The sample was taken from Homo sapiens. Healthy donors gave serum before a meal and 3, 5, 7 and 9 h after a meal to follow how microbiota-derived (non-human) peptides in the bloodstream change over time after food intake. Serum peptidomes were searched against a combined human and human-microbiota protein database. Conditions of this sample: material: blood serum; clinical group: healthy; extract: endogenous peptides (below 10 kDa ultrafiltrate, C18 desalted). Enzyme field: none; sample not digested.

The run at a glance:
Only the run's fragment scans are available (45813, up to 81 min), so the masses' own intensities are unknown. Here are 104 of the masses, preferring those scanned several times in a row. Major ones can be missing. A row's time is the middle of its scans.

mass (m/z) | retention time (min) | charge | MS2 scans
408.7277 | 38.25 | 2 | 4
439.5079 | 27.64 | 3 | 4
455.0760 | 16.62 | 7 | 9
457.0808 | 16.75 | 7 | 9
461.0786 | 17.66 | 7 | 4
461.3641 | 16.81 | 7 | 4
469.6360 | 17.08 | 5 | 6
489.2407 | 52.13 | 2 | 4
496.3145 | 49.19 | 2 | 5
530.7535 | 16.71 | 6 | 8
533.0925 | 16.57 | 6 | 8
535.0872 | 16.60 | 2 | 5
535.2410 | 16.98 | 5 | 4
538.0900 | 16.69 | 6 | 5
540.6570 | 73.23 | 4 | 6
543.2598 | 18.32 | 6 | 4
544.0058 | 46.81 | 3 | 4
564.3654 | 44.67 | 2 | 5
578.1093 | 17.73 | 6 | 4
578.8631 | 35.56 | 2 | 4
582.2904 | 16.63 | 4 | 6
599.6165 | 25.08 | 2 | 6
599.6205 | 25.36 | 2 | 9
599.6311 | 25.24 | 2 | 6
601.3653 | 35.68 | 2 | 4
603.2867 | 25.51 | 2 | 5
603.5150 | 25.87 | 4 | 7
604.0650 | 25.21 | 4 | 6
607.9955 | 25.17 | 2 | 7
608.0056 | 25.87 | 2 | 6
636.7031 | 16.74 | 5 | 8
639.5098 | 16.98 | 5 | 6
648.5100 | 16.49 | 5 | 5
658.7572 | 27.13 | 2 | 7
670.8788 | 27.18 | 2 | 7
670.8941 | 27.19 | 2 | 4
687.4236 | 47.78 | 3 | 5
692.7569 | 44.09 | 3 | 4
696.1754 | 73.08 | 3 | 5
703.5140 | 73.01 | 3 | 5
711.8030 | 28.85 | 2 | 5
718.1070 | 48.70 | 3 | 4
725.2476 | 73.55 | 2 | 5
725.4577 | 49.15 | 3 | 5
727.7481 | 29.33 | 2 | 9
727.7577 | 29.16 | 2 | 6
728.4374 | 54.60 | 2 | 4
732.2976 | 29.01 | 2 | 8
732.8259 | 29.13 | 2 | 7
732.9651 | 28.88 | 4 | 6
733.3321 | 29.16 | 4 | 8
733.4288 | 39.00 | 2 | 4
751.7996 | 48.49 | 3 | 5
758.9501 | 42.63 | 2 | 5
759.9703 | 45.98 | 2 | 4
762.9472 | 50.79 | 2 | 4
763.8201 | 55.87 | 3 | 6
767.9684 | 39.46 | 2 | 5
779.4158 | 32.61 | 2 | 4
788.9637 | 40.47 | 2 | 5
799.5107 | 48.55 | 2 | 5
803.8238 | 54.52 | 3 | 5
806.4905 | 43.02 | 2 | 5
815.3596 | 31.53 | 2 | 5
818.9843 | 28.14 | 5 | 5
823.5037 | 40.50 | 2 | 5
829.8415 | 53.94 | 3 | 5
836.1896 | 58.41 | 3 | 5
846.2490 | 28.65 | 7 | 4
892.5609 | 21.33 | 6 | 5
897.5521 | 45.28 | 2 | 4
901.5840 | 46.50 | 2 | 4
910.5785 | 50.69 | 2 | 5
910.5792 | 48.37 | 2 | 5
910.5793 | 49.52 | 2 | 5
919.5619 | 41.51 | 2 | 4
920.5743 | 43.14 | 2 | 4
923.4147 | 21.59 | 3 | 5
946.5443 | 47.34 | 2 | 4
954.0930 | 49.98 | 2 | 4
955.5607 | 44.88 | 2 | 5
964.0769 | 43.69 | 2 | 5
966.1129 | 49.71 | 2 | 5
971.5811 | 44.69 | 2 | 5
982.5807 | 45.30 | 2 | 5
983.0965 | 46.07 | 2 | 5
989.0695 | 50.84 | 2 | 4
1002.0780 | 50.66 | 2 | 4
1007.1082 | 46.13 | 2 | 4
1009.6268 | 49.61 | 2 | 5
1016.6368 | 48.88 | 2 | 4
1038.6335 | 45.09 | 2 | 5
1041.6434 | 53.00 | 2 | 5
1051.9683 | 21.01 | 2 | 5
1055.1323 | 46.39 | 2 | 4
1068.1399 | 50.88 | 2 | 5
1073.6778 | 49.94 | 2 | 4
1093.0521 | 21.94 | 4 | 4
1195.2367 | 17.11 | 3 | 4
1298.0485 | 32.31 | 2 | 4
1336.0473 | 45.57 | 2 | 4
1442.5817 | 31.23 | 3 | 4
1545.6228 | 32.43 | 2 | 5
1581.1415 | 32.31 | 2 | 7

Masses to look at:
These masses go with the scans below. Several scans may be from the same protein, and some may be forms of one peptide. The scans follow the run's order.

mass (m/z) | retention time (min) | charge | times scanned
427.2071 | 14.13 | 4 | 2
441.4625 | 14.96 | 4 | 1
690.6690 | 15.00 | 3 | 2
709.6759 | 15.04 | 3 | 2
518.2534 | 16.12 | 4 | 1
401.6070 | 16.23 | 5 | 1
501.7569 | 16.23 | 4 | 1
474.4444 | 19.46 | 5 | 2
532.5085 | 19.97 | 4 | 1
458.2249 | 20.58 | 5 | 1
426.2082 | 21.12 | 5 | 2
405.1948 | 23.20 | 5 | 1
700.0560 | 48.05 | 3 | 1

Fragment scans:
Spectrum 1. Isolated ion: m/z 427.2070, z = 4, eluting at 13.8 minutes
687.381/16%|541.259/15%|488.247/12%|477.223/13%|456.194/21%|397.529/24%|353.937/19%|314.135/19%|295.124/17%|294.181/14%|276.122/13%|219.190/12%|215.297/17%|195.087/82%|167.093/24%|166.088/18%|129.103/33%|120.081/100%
Ranked matches:
1. HGHEQQHGLGHGHKF (99%)
Source protein: Kininogen-1 (KNG1, P01042)
Peak assignments: 120.081 is Imm-F, 166.088 is y1, 167.093 is a2, 195.087 is b2, 294.181 is y2, 295.124 is b5++, 314.135 is b3-H2O, 456.194 is b8++, 488.247 is y4, 541.259 is b10++

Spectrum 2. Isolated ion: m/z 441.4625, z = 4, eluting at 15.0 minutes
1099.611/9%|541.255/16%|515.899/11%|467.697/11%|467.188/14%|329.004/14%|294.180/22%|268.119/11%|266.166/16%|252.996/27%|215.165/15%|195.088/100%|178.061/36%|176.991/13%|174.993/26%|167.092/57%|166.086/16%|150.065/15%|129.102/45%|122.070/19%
Ranked matches:
1. GHGHEQQHGLGHGHKF (90%)
Source protein: Kininogen-1 (KNG1, P01042)
Peak assignments: 166.086 is y1, 167.092 is a2, 195.088 is b2, 266.166 is internal-HK, 294.180 is y2, 541.255 is b10++

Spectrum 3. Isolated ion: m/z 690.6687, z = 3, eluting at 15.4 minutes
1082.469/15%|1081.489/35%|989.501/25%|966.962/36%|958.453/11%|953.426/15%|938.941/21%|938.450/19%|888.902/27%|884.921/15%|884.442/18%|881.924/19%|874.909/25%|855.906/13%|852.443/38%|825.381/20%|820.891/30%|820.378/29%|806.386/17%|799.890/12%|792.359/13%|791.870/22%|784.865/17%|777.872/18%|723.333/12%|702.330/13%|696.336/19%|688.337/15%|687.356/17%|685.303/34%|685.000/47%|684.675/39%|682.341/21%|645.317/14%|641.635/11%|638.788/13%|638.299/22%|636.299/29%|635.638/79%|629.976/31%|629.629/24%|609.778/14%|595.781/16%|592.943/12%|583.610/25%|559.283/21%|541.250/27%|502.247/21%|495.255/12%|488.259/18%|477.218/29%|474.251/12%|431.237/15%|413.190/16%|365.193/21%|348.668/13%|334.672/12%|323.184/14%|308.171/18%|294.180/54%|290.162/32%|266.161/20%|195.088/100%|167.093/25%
Against scan 1, the neutral mass is about 364.19 Da heavier. Shared peaks include scan 1's b2, y2 and y4. Moved by the same mass, divided by the ion's charge: scan 1's b5++ to 477.218 (b9++ here), b8++ to 638.299 (b12++ here).
Ranked matches:
1. HGLGHGHEQQHGLGHGHKF (99%)
Source protein: Kininogen-1 (KNG1, P01042)
Peak assignments: 167.093 is a2, 195.088 is b2, 266.161 is internal-HK, 290.162 is b3-H2O, 294.180 is y2, 308.171 is b3, 323.184 is internal-GHK, 348.668 is b7++, 365.193 is b4, 413.190 is b8++, 431.237 is y3, 474.251 is a5, 477.218 is b9++, 488.259 is y4, 495.255 is y9++, 502.247 is b5, 541.250 is b10++, 559.283 is b6, 609.778 is b11++, 638.299 is b12++, 682.341 is y6, 684.675 is p-H2O+++, 685.000 is p-NH3+++, 696.336 is b7, 723.333 is b14++, 784.865 is y14++, 791.870 is b15++, 792.359 is b15++ isotope, 820.378 is b16++, 820.891 is b16++ isotope, 825.381 is b8, 852.443 is y8, 881.924 is y16++, 888.902 is b17++, 938.450 is y17++, 938.941 is y17++ isotope, 953.426 is b9, 958.453 is y18-NH3++, 966.962 is y18++, 989.501 is y9, 1081.489 is b10

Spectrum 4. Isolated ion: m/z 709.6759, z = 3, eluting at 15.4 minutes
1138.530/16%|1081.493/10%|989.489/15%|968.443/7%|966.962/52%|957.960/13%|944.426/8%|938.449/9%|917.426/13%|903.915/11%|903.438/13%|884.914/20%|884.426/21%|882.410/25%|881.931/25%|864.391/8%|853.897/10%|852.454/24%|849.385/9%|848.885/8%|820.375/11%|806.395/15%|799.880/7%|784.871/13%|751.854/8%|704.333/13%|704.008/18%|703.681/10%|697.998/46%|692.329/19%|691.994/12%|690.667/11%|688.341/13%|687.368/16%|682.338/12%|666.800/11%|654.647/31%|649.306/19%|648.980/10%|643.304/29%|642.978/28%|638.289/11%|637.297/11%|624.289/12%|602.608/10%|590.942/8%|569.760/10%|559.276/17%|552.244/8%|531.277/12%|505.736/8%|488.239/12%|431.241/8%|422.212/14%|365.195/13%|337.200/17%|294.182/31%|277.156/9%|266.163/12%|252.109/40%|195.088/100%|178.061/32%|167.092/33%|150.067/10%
Compared with scan 3, the neutral mass is about 57.02 Da heavier. Shared peaks include that scan's y3, y6, y8, y9, y14++, y16++, y17++ and y18++. Shifted by that mass: that scan's b2 to 252.109 (b3 here), b3 to 365.195 (b4 here), b4 to 422.212 (b5 here), b5 to 559.276 (b6 here), b8 to 882.410 (b9 here).
Ranked matches:
1. GHGLGHGHEQQHGLGHGHKF (99%)
Source protein: Kininogen-1 (KNG1, P01042)
Peak assignments: 167.092 is a2, 195.088 is b2, 252.109 is b3, 266.163 is internal-HK, 277.156 is y2-NH3, 294.182 is y2, 337.200 is a4, 365.195 is b4, 422.212 is b5, 431.241 is y3, 505.736 is b10++, 531.277 is a6, 559.276 is b6, 569.760 is b11++, 638.289 is b12++, 666.800 is b13++, 682.338 is y6, 690.667 is y19+++, 703.681 is p-H2O+++, 704.008 is p-NH3+++, 704.333 is p-NH3+++ isotope, 751.854 is b15++, 784.871 is y14++, 820.375 is b16++, 848.885 is b17++, 849.385 is b17++ isotope, 852.454 is y8, 864.391 is b9-H2O, 881.931 is y16++, 882.410 is b9, 917.426 is b18++, 938.449 is y17++, 957.960 is y18-H2O++, 966.962 is y18++, 989.489 is y9, 1138.530 is b11

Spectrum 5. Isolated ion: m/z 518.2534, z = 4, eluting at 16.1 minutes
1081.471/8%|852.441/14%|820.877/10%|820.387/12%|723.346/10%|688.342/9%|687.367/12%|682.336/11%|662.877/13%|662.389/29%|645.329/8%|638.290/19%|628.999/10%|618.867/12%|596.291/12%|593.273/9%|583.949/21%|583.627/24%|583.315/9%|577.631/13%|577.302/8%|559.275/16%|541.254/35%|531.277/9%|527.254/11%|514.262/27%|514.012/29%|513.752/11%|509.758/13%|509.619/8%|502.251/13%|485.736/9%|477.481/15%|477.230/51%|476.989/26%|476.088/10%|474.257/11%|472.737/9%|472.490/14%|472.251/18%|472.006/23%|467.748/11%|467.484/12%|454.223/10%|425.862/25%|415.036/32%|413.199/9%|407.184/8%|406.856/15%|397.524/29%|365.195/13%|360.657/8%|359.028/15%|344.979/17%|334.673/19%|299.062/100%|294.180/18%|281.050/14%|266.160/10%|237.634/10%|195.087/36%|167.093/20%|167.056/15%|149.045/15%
Same neutral mass as scan 3, at another charge. Recurring here: that scan's b10, b10++, b12++, b14++, b16++, y2, y6 and y8.
Ranked matches:
1. HGLGHGHEQQHGLGHGHKF (99%)
Source protein: Kininogen-1 (KNG1, P01042)
Peak assignments: 167.093 is a2, 195.087 is b2, 294.180 is y2, 365.195 is b4, 406.856 is b11+++, 407.184 is b11+++ isotope, 413.199 is b8++, 425.862 is b12+++, 474.257 is a5, 477.230 is b9++, 502.251 is b5, 513.752 is p-H2O++++, 531.277 is a6, 541.254 is b10++, 559.275 is b6, 638.290 is b12++, 682.336 is y6, 723.346 is b14++, 820.387 is b16++, 820.877 is b16++ isotope, 852.441 is y8, 1081.471 is b10

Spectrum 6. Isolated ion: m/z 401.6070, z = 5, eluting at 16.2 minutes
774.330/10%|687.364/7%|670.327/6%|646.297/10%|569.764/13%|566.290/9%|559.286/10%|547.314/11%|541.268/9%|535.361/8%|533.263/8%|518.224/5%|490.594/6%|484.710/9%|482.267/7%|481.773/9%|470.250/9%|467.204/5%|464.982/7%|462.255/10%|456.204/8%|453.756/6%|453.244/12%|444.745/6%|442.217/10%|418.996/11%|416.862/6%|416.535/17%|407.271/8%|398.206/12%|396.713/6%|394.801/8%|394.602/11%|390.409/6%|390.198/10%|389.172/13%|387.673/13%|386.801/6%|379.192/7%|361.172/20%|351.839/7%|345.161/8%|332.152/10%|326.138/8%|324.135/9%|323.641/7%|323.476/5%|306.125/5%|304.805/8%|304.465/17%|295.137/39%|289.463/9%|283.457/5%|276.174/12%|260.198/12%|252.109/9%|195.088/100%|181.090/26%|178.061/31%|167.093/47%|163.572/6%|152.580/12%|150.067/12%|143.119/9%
Relative to scan 2, this peptide measures about 241.18 Da heavier. Shared peaks include that scan's b2. Moved by the same mass: scan 2's y1 to 407.271 (y3 here), y2 to 535.361 (y4 here).
Ranked matches:
1. GHGHEQQHGLGHGHKFKL (99%)
Source protein: Kininogen-1 (KNG1, P01042)
Peak assignments: 167.093 is a2, 195.088 is b2, 252.109 is b3, 260.198 is y2, 276.174 is internal-KF, 304.465 is b8+++, 304.805 is b8+++ isotope, 306.125 is internal-GHE-H2O, 323.476 is b9+++, 323.641 is b6++, 324.135 is internal-GHE, 332.152 is internal-HGH, 361.172 is b10+++, 387.673 is b7++, 389.172 is b4, 390.198 is y17^5, 398.206 is p-NH3^5, 407.271 is y3, 453.756 is y8-NH3++, 456.204 is b8++, 462.255 is y8++, 470.250 is internal-GHKF, 484.710 is b9++, 518.224 is b5, 533.263 is b15+++, 535.361 is y4, 547.314 is y10++, 569.764 is b11++, 774.330 is b7

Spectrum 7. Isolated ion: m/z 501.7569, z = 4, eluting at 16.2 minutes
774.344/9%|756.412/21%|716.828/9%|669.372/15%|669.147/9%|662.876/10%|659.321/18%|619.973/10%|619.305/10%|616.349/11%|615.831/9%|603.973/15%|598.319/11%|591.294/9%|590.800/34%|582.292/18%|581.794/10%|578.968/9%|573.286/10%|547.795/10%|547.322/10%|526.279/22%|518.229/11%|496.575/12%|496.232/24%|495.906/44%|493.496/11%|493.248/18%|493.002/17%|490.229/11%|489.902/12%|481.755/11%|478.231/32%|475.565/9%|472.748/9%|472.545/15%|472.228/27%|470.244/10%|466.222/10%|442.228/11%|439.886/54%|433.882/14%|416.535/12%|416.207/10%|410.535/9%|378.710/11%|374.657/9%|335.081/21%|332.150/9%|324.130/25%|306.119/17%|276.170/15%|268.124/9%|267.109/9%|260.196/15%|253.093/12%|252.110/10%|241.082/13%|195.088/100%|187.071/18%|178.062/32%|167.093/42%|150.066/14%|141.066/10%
Same neutral mass as scan 6, in a different charge state and at about the same time. The peaks in common include scan 6's b2, b3, b5, b7, y2 and y10++.
Ranked matches:
1. GHGHEQQHGLGHGHKFKL (90%)
Source protein: Kininogen-1 (KNG1, P01042)
Peak assignments: 167.093 is a2, 195.088 is b2, 252.110 is b3, 260.196 is y2, 306.119 is internal-GHE-H2O, 324.130 is internal-GHE, 332.150 is internal-HGH, 518.229 is b5, 547.322 is y10++, 582.292 is b16+++, 603.973 is y16+++, 615.831 is y11++, 774.344 is b7

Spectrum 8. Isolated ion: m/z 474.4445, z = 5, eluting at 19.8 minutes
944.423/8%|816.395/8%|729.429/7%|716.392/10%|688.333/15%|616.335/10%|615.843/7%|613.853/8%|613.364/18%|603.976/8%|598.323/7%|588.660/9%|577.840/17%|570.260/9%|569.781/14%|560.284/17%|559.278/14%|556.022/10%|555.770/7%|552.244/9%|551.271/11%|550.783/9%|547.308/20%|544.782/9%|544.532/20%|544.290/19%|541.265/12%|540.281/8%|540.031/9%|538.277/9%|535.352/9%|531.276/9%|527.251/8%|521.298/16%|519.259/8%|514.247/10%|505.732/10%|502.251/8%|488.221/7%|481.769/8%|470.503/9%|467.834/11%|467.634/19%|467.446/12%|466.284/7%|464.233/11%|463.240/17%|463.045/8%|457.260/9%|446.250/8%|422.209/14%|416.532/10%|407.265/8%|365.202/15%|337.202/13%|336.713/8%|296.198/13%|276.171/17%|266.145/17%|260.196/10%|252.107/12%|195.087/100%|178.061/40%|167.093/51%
Compared with scan 4, this peptide measures about 241.18 Da heavier. Shared peaks include that scan's b2, b3, b4, b5, b6 and b10++. Shifted by that mass: that scan's y2 to 535.352 (y4 here).
Ranked matches:
1. GHGLGHGHEQQHGLGHGHKFKL (99%)
Source protein: Kininogen-1 (KNG1, P01042)
Peak assignments: 167.093 is a2, 195.087 is b2, 252.107 is b3, 260.196 is y2, 336.713 is y5++, 337.202 is a4, 365.202 is b4, 407.265 is y3, 422.209 is b5, 463.045 is y21^5, 463.240 is y21^5 isotope, 505.732 is b10++, 531.276 is a6, 535.352 is y4, 541.265 is b6-H2O, 547.308 is y10++, 559.278 is b6, 569.781 is b11++, 603.976 is y16+++, 615.843 is y11++, 616.335 is y11++ isotope, 729.429 is y6

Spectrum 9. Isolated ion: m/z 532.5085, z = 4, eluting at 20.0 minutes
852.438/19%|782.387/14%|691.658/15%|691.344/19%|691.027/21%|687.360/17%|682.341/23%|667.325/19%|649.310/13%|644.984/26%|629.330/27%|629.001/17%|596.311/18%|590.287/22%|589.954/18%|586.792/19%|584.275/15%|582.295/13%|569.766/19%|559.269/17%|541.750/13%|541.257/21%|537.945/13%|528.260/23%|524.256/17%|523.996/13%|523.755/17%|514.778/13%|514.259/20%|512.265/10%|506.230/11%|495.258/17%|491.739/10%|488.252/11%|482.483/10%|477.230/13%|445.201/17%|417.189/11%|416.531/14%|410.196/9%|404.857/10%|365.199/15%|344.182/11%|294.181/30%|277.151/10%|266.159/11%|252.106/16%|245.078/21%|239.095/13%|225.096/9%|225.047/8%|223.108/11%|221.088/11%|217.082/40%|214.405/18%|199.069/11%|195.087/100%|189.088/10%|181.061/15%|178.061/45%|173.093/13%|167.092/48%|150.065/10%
Same neutral mass as scan 4, in a different charge state, but 5 min later. Recurring here: that scan's b2, b3, b4, b6, b11++, y2, y6 and y8.
Ranked matches:
1. GHGLGHGHEQQHGLGHGHKF (90%)
Source protein: Kininogen-1 (KNG1, P01042)
Peak assignments: 167.092 is a2, 195.087 is b2, 252.106 is b3, 277.151 is y2-NH3, 294.181 is y2, 365.199 is b4, 488.252 is y4, 495.258 is y9++, 528.260 is p-NH3++++, 541.257 is b6-H2O, 559.269 is b6, 569.766 is b11++, 644.984 is y18+++, 682.341 is y6, 852.438 is y8

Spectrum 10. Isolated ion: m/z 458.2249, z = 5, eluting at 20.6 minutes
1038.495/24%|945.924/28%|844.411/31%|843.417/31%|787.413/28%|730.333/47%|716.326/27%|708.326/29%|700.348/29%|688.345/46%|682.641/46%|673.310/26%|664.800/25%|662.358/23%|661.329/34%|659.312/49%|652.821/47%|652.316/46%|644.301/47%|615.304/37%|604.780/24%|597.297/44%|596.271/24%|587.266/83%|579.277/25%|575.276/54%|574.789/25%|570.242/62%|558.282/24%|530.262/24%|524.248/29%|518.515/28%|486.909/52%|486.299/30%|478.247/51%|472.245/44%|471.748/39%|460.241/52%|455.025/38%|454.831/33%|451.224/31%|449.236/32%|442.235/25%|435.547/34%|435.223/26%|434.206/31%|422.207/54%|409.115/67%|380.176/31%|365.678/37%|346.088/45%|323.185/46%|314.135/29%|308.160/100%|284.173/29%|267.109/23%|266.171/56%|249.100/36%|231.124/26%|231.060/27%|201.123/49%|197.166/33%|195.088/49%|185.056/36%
Ranked matches:
1. KLDDDLEHQGGHVLDHGHKH (99%)
Source protein: Kininogen-1 (KNG1, P01042)
Peak assignments: 195.088 is internal-GH, 231.060 is internal-DD, 249.100 is internal-EH-H2O, 267.109 is internal-EH, 284.173 is y2, 308.160 is y5++, 323.185 is internal-GHK, 346.088 is internal-DDD, 365.678 is y6++, 422.207 is y7++, 460.241 is y4-H2O, 471.748 is y8++, 472.245 is b4, 478.247 is y4, 486.909 is y13+++, 570.242 is b5-NH3, 587.266 is b5, 596.271 is b11-NH3++, 597.297 is y11++, 604.780 is b11++, 615.304 is y5, 644.301 is y17+++, 652.316 is y12-H2O++, 652.821 is y12-NH3++, 661.329 is y12++, 664.800 is b12-NH3++, 673.310 is b12++, 682.641 is y18+++, 700.348 is b6, 730.333 is y6, 843.417 is y7, 844.411 is y7 isotope

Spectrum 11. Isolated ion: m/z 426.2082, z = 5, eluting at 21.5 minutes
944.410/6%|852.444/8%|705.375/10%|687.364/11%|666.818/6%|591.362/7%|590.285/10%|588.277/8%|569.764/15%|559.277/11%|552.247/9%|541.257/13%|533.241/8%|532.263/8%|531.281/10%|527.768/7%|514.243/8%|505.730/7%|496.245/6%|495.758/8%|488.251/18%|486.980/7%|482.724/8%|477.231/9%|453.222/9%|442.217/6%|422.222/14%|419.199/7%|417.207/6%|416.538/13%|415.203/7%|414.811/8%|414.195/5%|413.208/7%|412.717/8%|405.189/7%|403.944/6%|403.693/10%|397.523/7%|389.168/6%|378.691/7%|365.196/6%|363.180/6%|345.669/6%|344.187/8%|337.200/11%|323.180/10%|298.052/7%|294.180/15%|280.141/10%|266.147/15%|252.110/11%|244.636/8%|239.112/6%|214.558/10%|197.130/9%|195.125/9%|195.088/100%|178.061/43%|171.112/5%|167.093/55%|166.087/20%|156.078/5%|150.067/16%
The same neutral mass as scan 9, in a different charge state, but 2 min later. Recurring here: scan 9's b2, b3, b4, b6, b11++, y2, y4 and y8.
Ranked matches:
1. GHGLGHGHEQQHGLGHGHKF (99%)
Source protein: Kininogen-1 (KNG1, P01042)
Peak assignments: 166.087 is y1, 167.093 is a2, 171.112 is internal-GL, 195.088 is b2, 244.636 is y4++, 252.110 is b3, 280.141 is b6++, 294.180 is y2, 323.180 is internal-GHK, 337.200 is a4, 365.196 is b4, 389.168 is internal-GHGH, 414.811 is y19^5, 422.222 is b5, 488.251 is y4, 505.730 is b10++, 531.281 is a6, 541.257 is b6-H2O, 559.277 is b6, 569.764 is b11++, 588.277 is y16+++, 666.818 is b13++, 852.444 is y8

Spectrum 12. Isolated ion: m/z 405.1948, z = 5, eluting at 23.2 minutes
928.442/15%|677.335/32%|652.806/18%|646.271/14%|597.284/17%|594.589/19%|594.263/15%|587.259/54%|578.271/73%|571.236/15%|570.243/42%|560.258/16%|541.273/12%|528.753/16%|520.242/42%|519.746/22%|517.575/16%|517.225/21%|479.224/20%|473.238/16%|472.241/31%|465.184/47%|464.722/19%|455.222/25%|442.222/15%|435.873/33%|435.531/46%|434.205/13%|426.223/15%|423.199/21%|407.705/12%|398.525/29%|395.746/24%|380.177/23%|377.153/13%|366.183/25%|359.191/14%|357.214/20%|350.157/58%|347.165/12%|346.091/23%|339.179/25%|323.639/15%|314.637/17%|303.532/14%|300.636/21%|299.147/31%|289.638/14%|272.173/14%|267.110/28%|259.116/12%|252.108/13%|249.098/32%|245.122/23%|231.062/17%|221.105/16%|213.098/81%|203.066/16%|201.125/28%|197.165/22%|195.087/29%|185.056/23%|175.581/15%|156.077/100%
Relative to scan 10, this peptide measures about 265.15 Da lighter. Recurring here: scan 10's b4 and b5. Moved by the same mass, divided by the ion's charge: scan 10's y4 to 213.098 (y2 here), y5 to 350.157 (y3 here), y5++ to 175.581 (y3++ here), y6 to 465.184 (y4 here), y7 to 578.271 (y5 here).
Ranked matches:
1. KLDDDLEHQGGHVLDHGH (99%)
Source protein: Kininogen-1 (KNG1, P01042)
Peak assignments: 156.077 is y1, 175.581 is y3++, 195.087 is y2-H2O, 203.066 is internal-DD-CO, 213.098 is y2, 231.062 is internal-DD, 249.098 is internal-EH-H2O, 252.108 is internal-GGH, 267.110 is internal-EH, 289.638 is y5++, 339.179 is y6++, 346.091 is internal-DDD, 350.157 is y3, 357.214 is b3, 366.183 is internal-LDH, 398.525 is y11+++, 407.705 is y7++, 423.199 is internal-LDHG, 455.222 is b4-NH3, 464.722 is y9++, 465.184 is y4, 472.241 is b4, 473.238 is b4 isotope, 479.224 is y13+++, 517.575 is y14+++, 519.746 is y10-H2O++, 520.242 is y10-NH3++, 528.753 is y10++, 560.258 is y5-H2O, 570.243 is b5-NH3, 571.236 is b5-NH3 isotope, 578.271 is y5, 587.259 is b5, 594.263 is y16+++, 594.589 is y16+++ isotope, 597.284 is y11++, 652.806 is y12-H2O++, 677.335 is y6, 928.442 is y9

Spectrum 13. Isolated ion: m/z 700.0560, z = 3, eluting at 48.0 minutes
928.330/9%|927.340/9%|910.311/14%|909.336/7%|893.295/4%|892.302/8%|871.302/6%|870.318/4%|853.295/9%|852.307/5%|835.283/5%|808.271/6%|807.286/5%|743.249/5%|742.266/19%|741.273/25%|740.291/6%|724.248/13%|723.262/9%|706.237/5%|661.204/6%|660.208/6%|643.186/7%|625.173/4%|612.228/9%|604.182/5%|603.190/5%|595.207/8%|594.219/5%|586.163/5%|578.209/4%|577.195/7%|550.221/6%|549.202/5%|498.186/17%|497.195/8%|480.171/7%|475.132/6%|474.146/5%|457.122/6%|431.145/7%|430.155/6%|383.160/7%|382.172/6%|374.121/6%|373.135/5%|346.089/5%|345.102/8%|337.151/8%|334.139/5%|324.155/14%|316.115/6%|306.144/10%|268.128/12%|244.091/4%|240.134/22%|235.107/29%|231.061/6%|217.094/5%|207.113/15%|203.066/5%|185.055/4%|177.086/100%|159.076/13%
Ranked matches:
1. GSGNGAAGSLLPAFPVLLVSLSA (55%)
Source protein: Neuritin (NRN1, Q9NPD7), if the peptide is right
Peak assignments: 159.076 is y2-H2O, 177.086 is y2, 316.115 is b4, 373.135 is b5, 497.195 is b7-H2O, 498.186 is b7-NH3

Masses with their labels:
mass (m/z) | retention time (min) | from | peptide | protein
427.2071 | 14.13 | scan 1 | HGHEQQHGLGHGHKF | KNG1
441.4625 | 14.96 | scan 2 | GHGHEQQHGLGHGHKF | KNG1
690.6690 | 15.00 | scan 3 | HGLGHGHEQQHGLGHGHKF | KNG1
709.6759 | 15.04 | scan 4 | GHGLGHGHEQQHGLGHGHKF | KNG1
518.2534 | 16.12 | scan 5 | HGLGHGHEQQHGLGHGHKF | KNG1
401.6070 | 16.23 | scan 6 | GHGHEQQHGLGHGHKFKL | KNG1
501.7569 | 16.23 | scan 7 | GHGHEQQHGLGHGHKFKL | KNG1
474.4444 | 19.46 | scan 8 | GHGLGHGHEQQHGLGHGHKFKL | KNG1
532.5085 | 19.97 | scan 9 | GHGLGHGHEQQHGLGHGHKF | KNG1
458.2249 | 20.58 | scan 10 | KLDDDLEHQGGHVLDHGHKH | KNG1
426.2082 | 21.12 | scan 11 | GHGLGHGHEQQHGLGHGHKF | KNG1
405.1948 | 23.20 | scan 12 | KLDDDLEHQGGHVLDHGH | KNG1
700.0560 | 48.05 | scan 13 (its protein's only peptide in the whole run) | GSGNGAAGSLLPAFPVLLVSLSA (uncertain) | NRN1, if the peptide is right (rests on one peptide)

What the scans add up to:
- Scans 1, 2, 3, 4, 5, 6, 7, 8, 9, 10, 11 and 12: 8 peptides of Kininogen-1 (KNG1, P01042). These scans cover residues 458-497 of its 644 residues.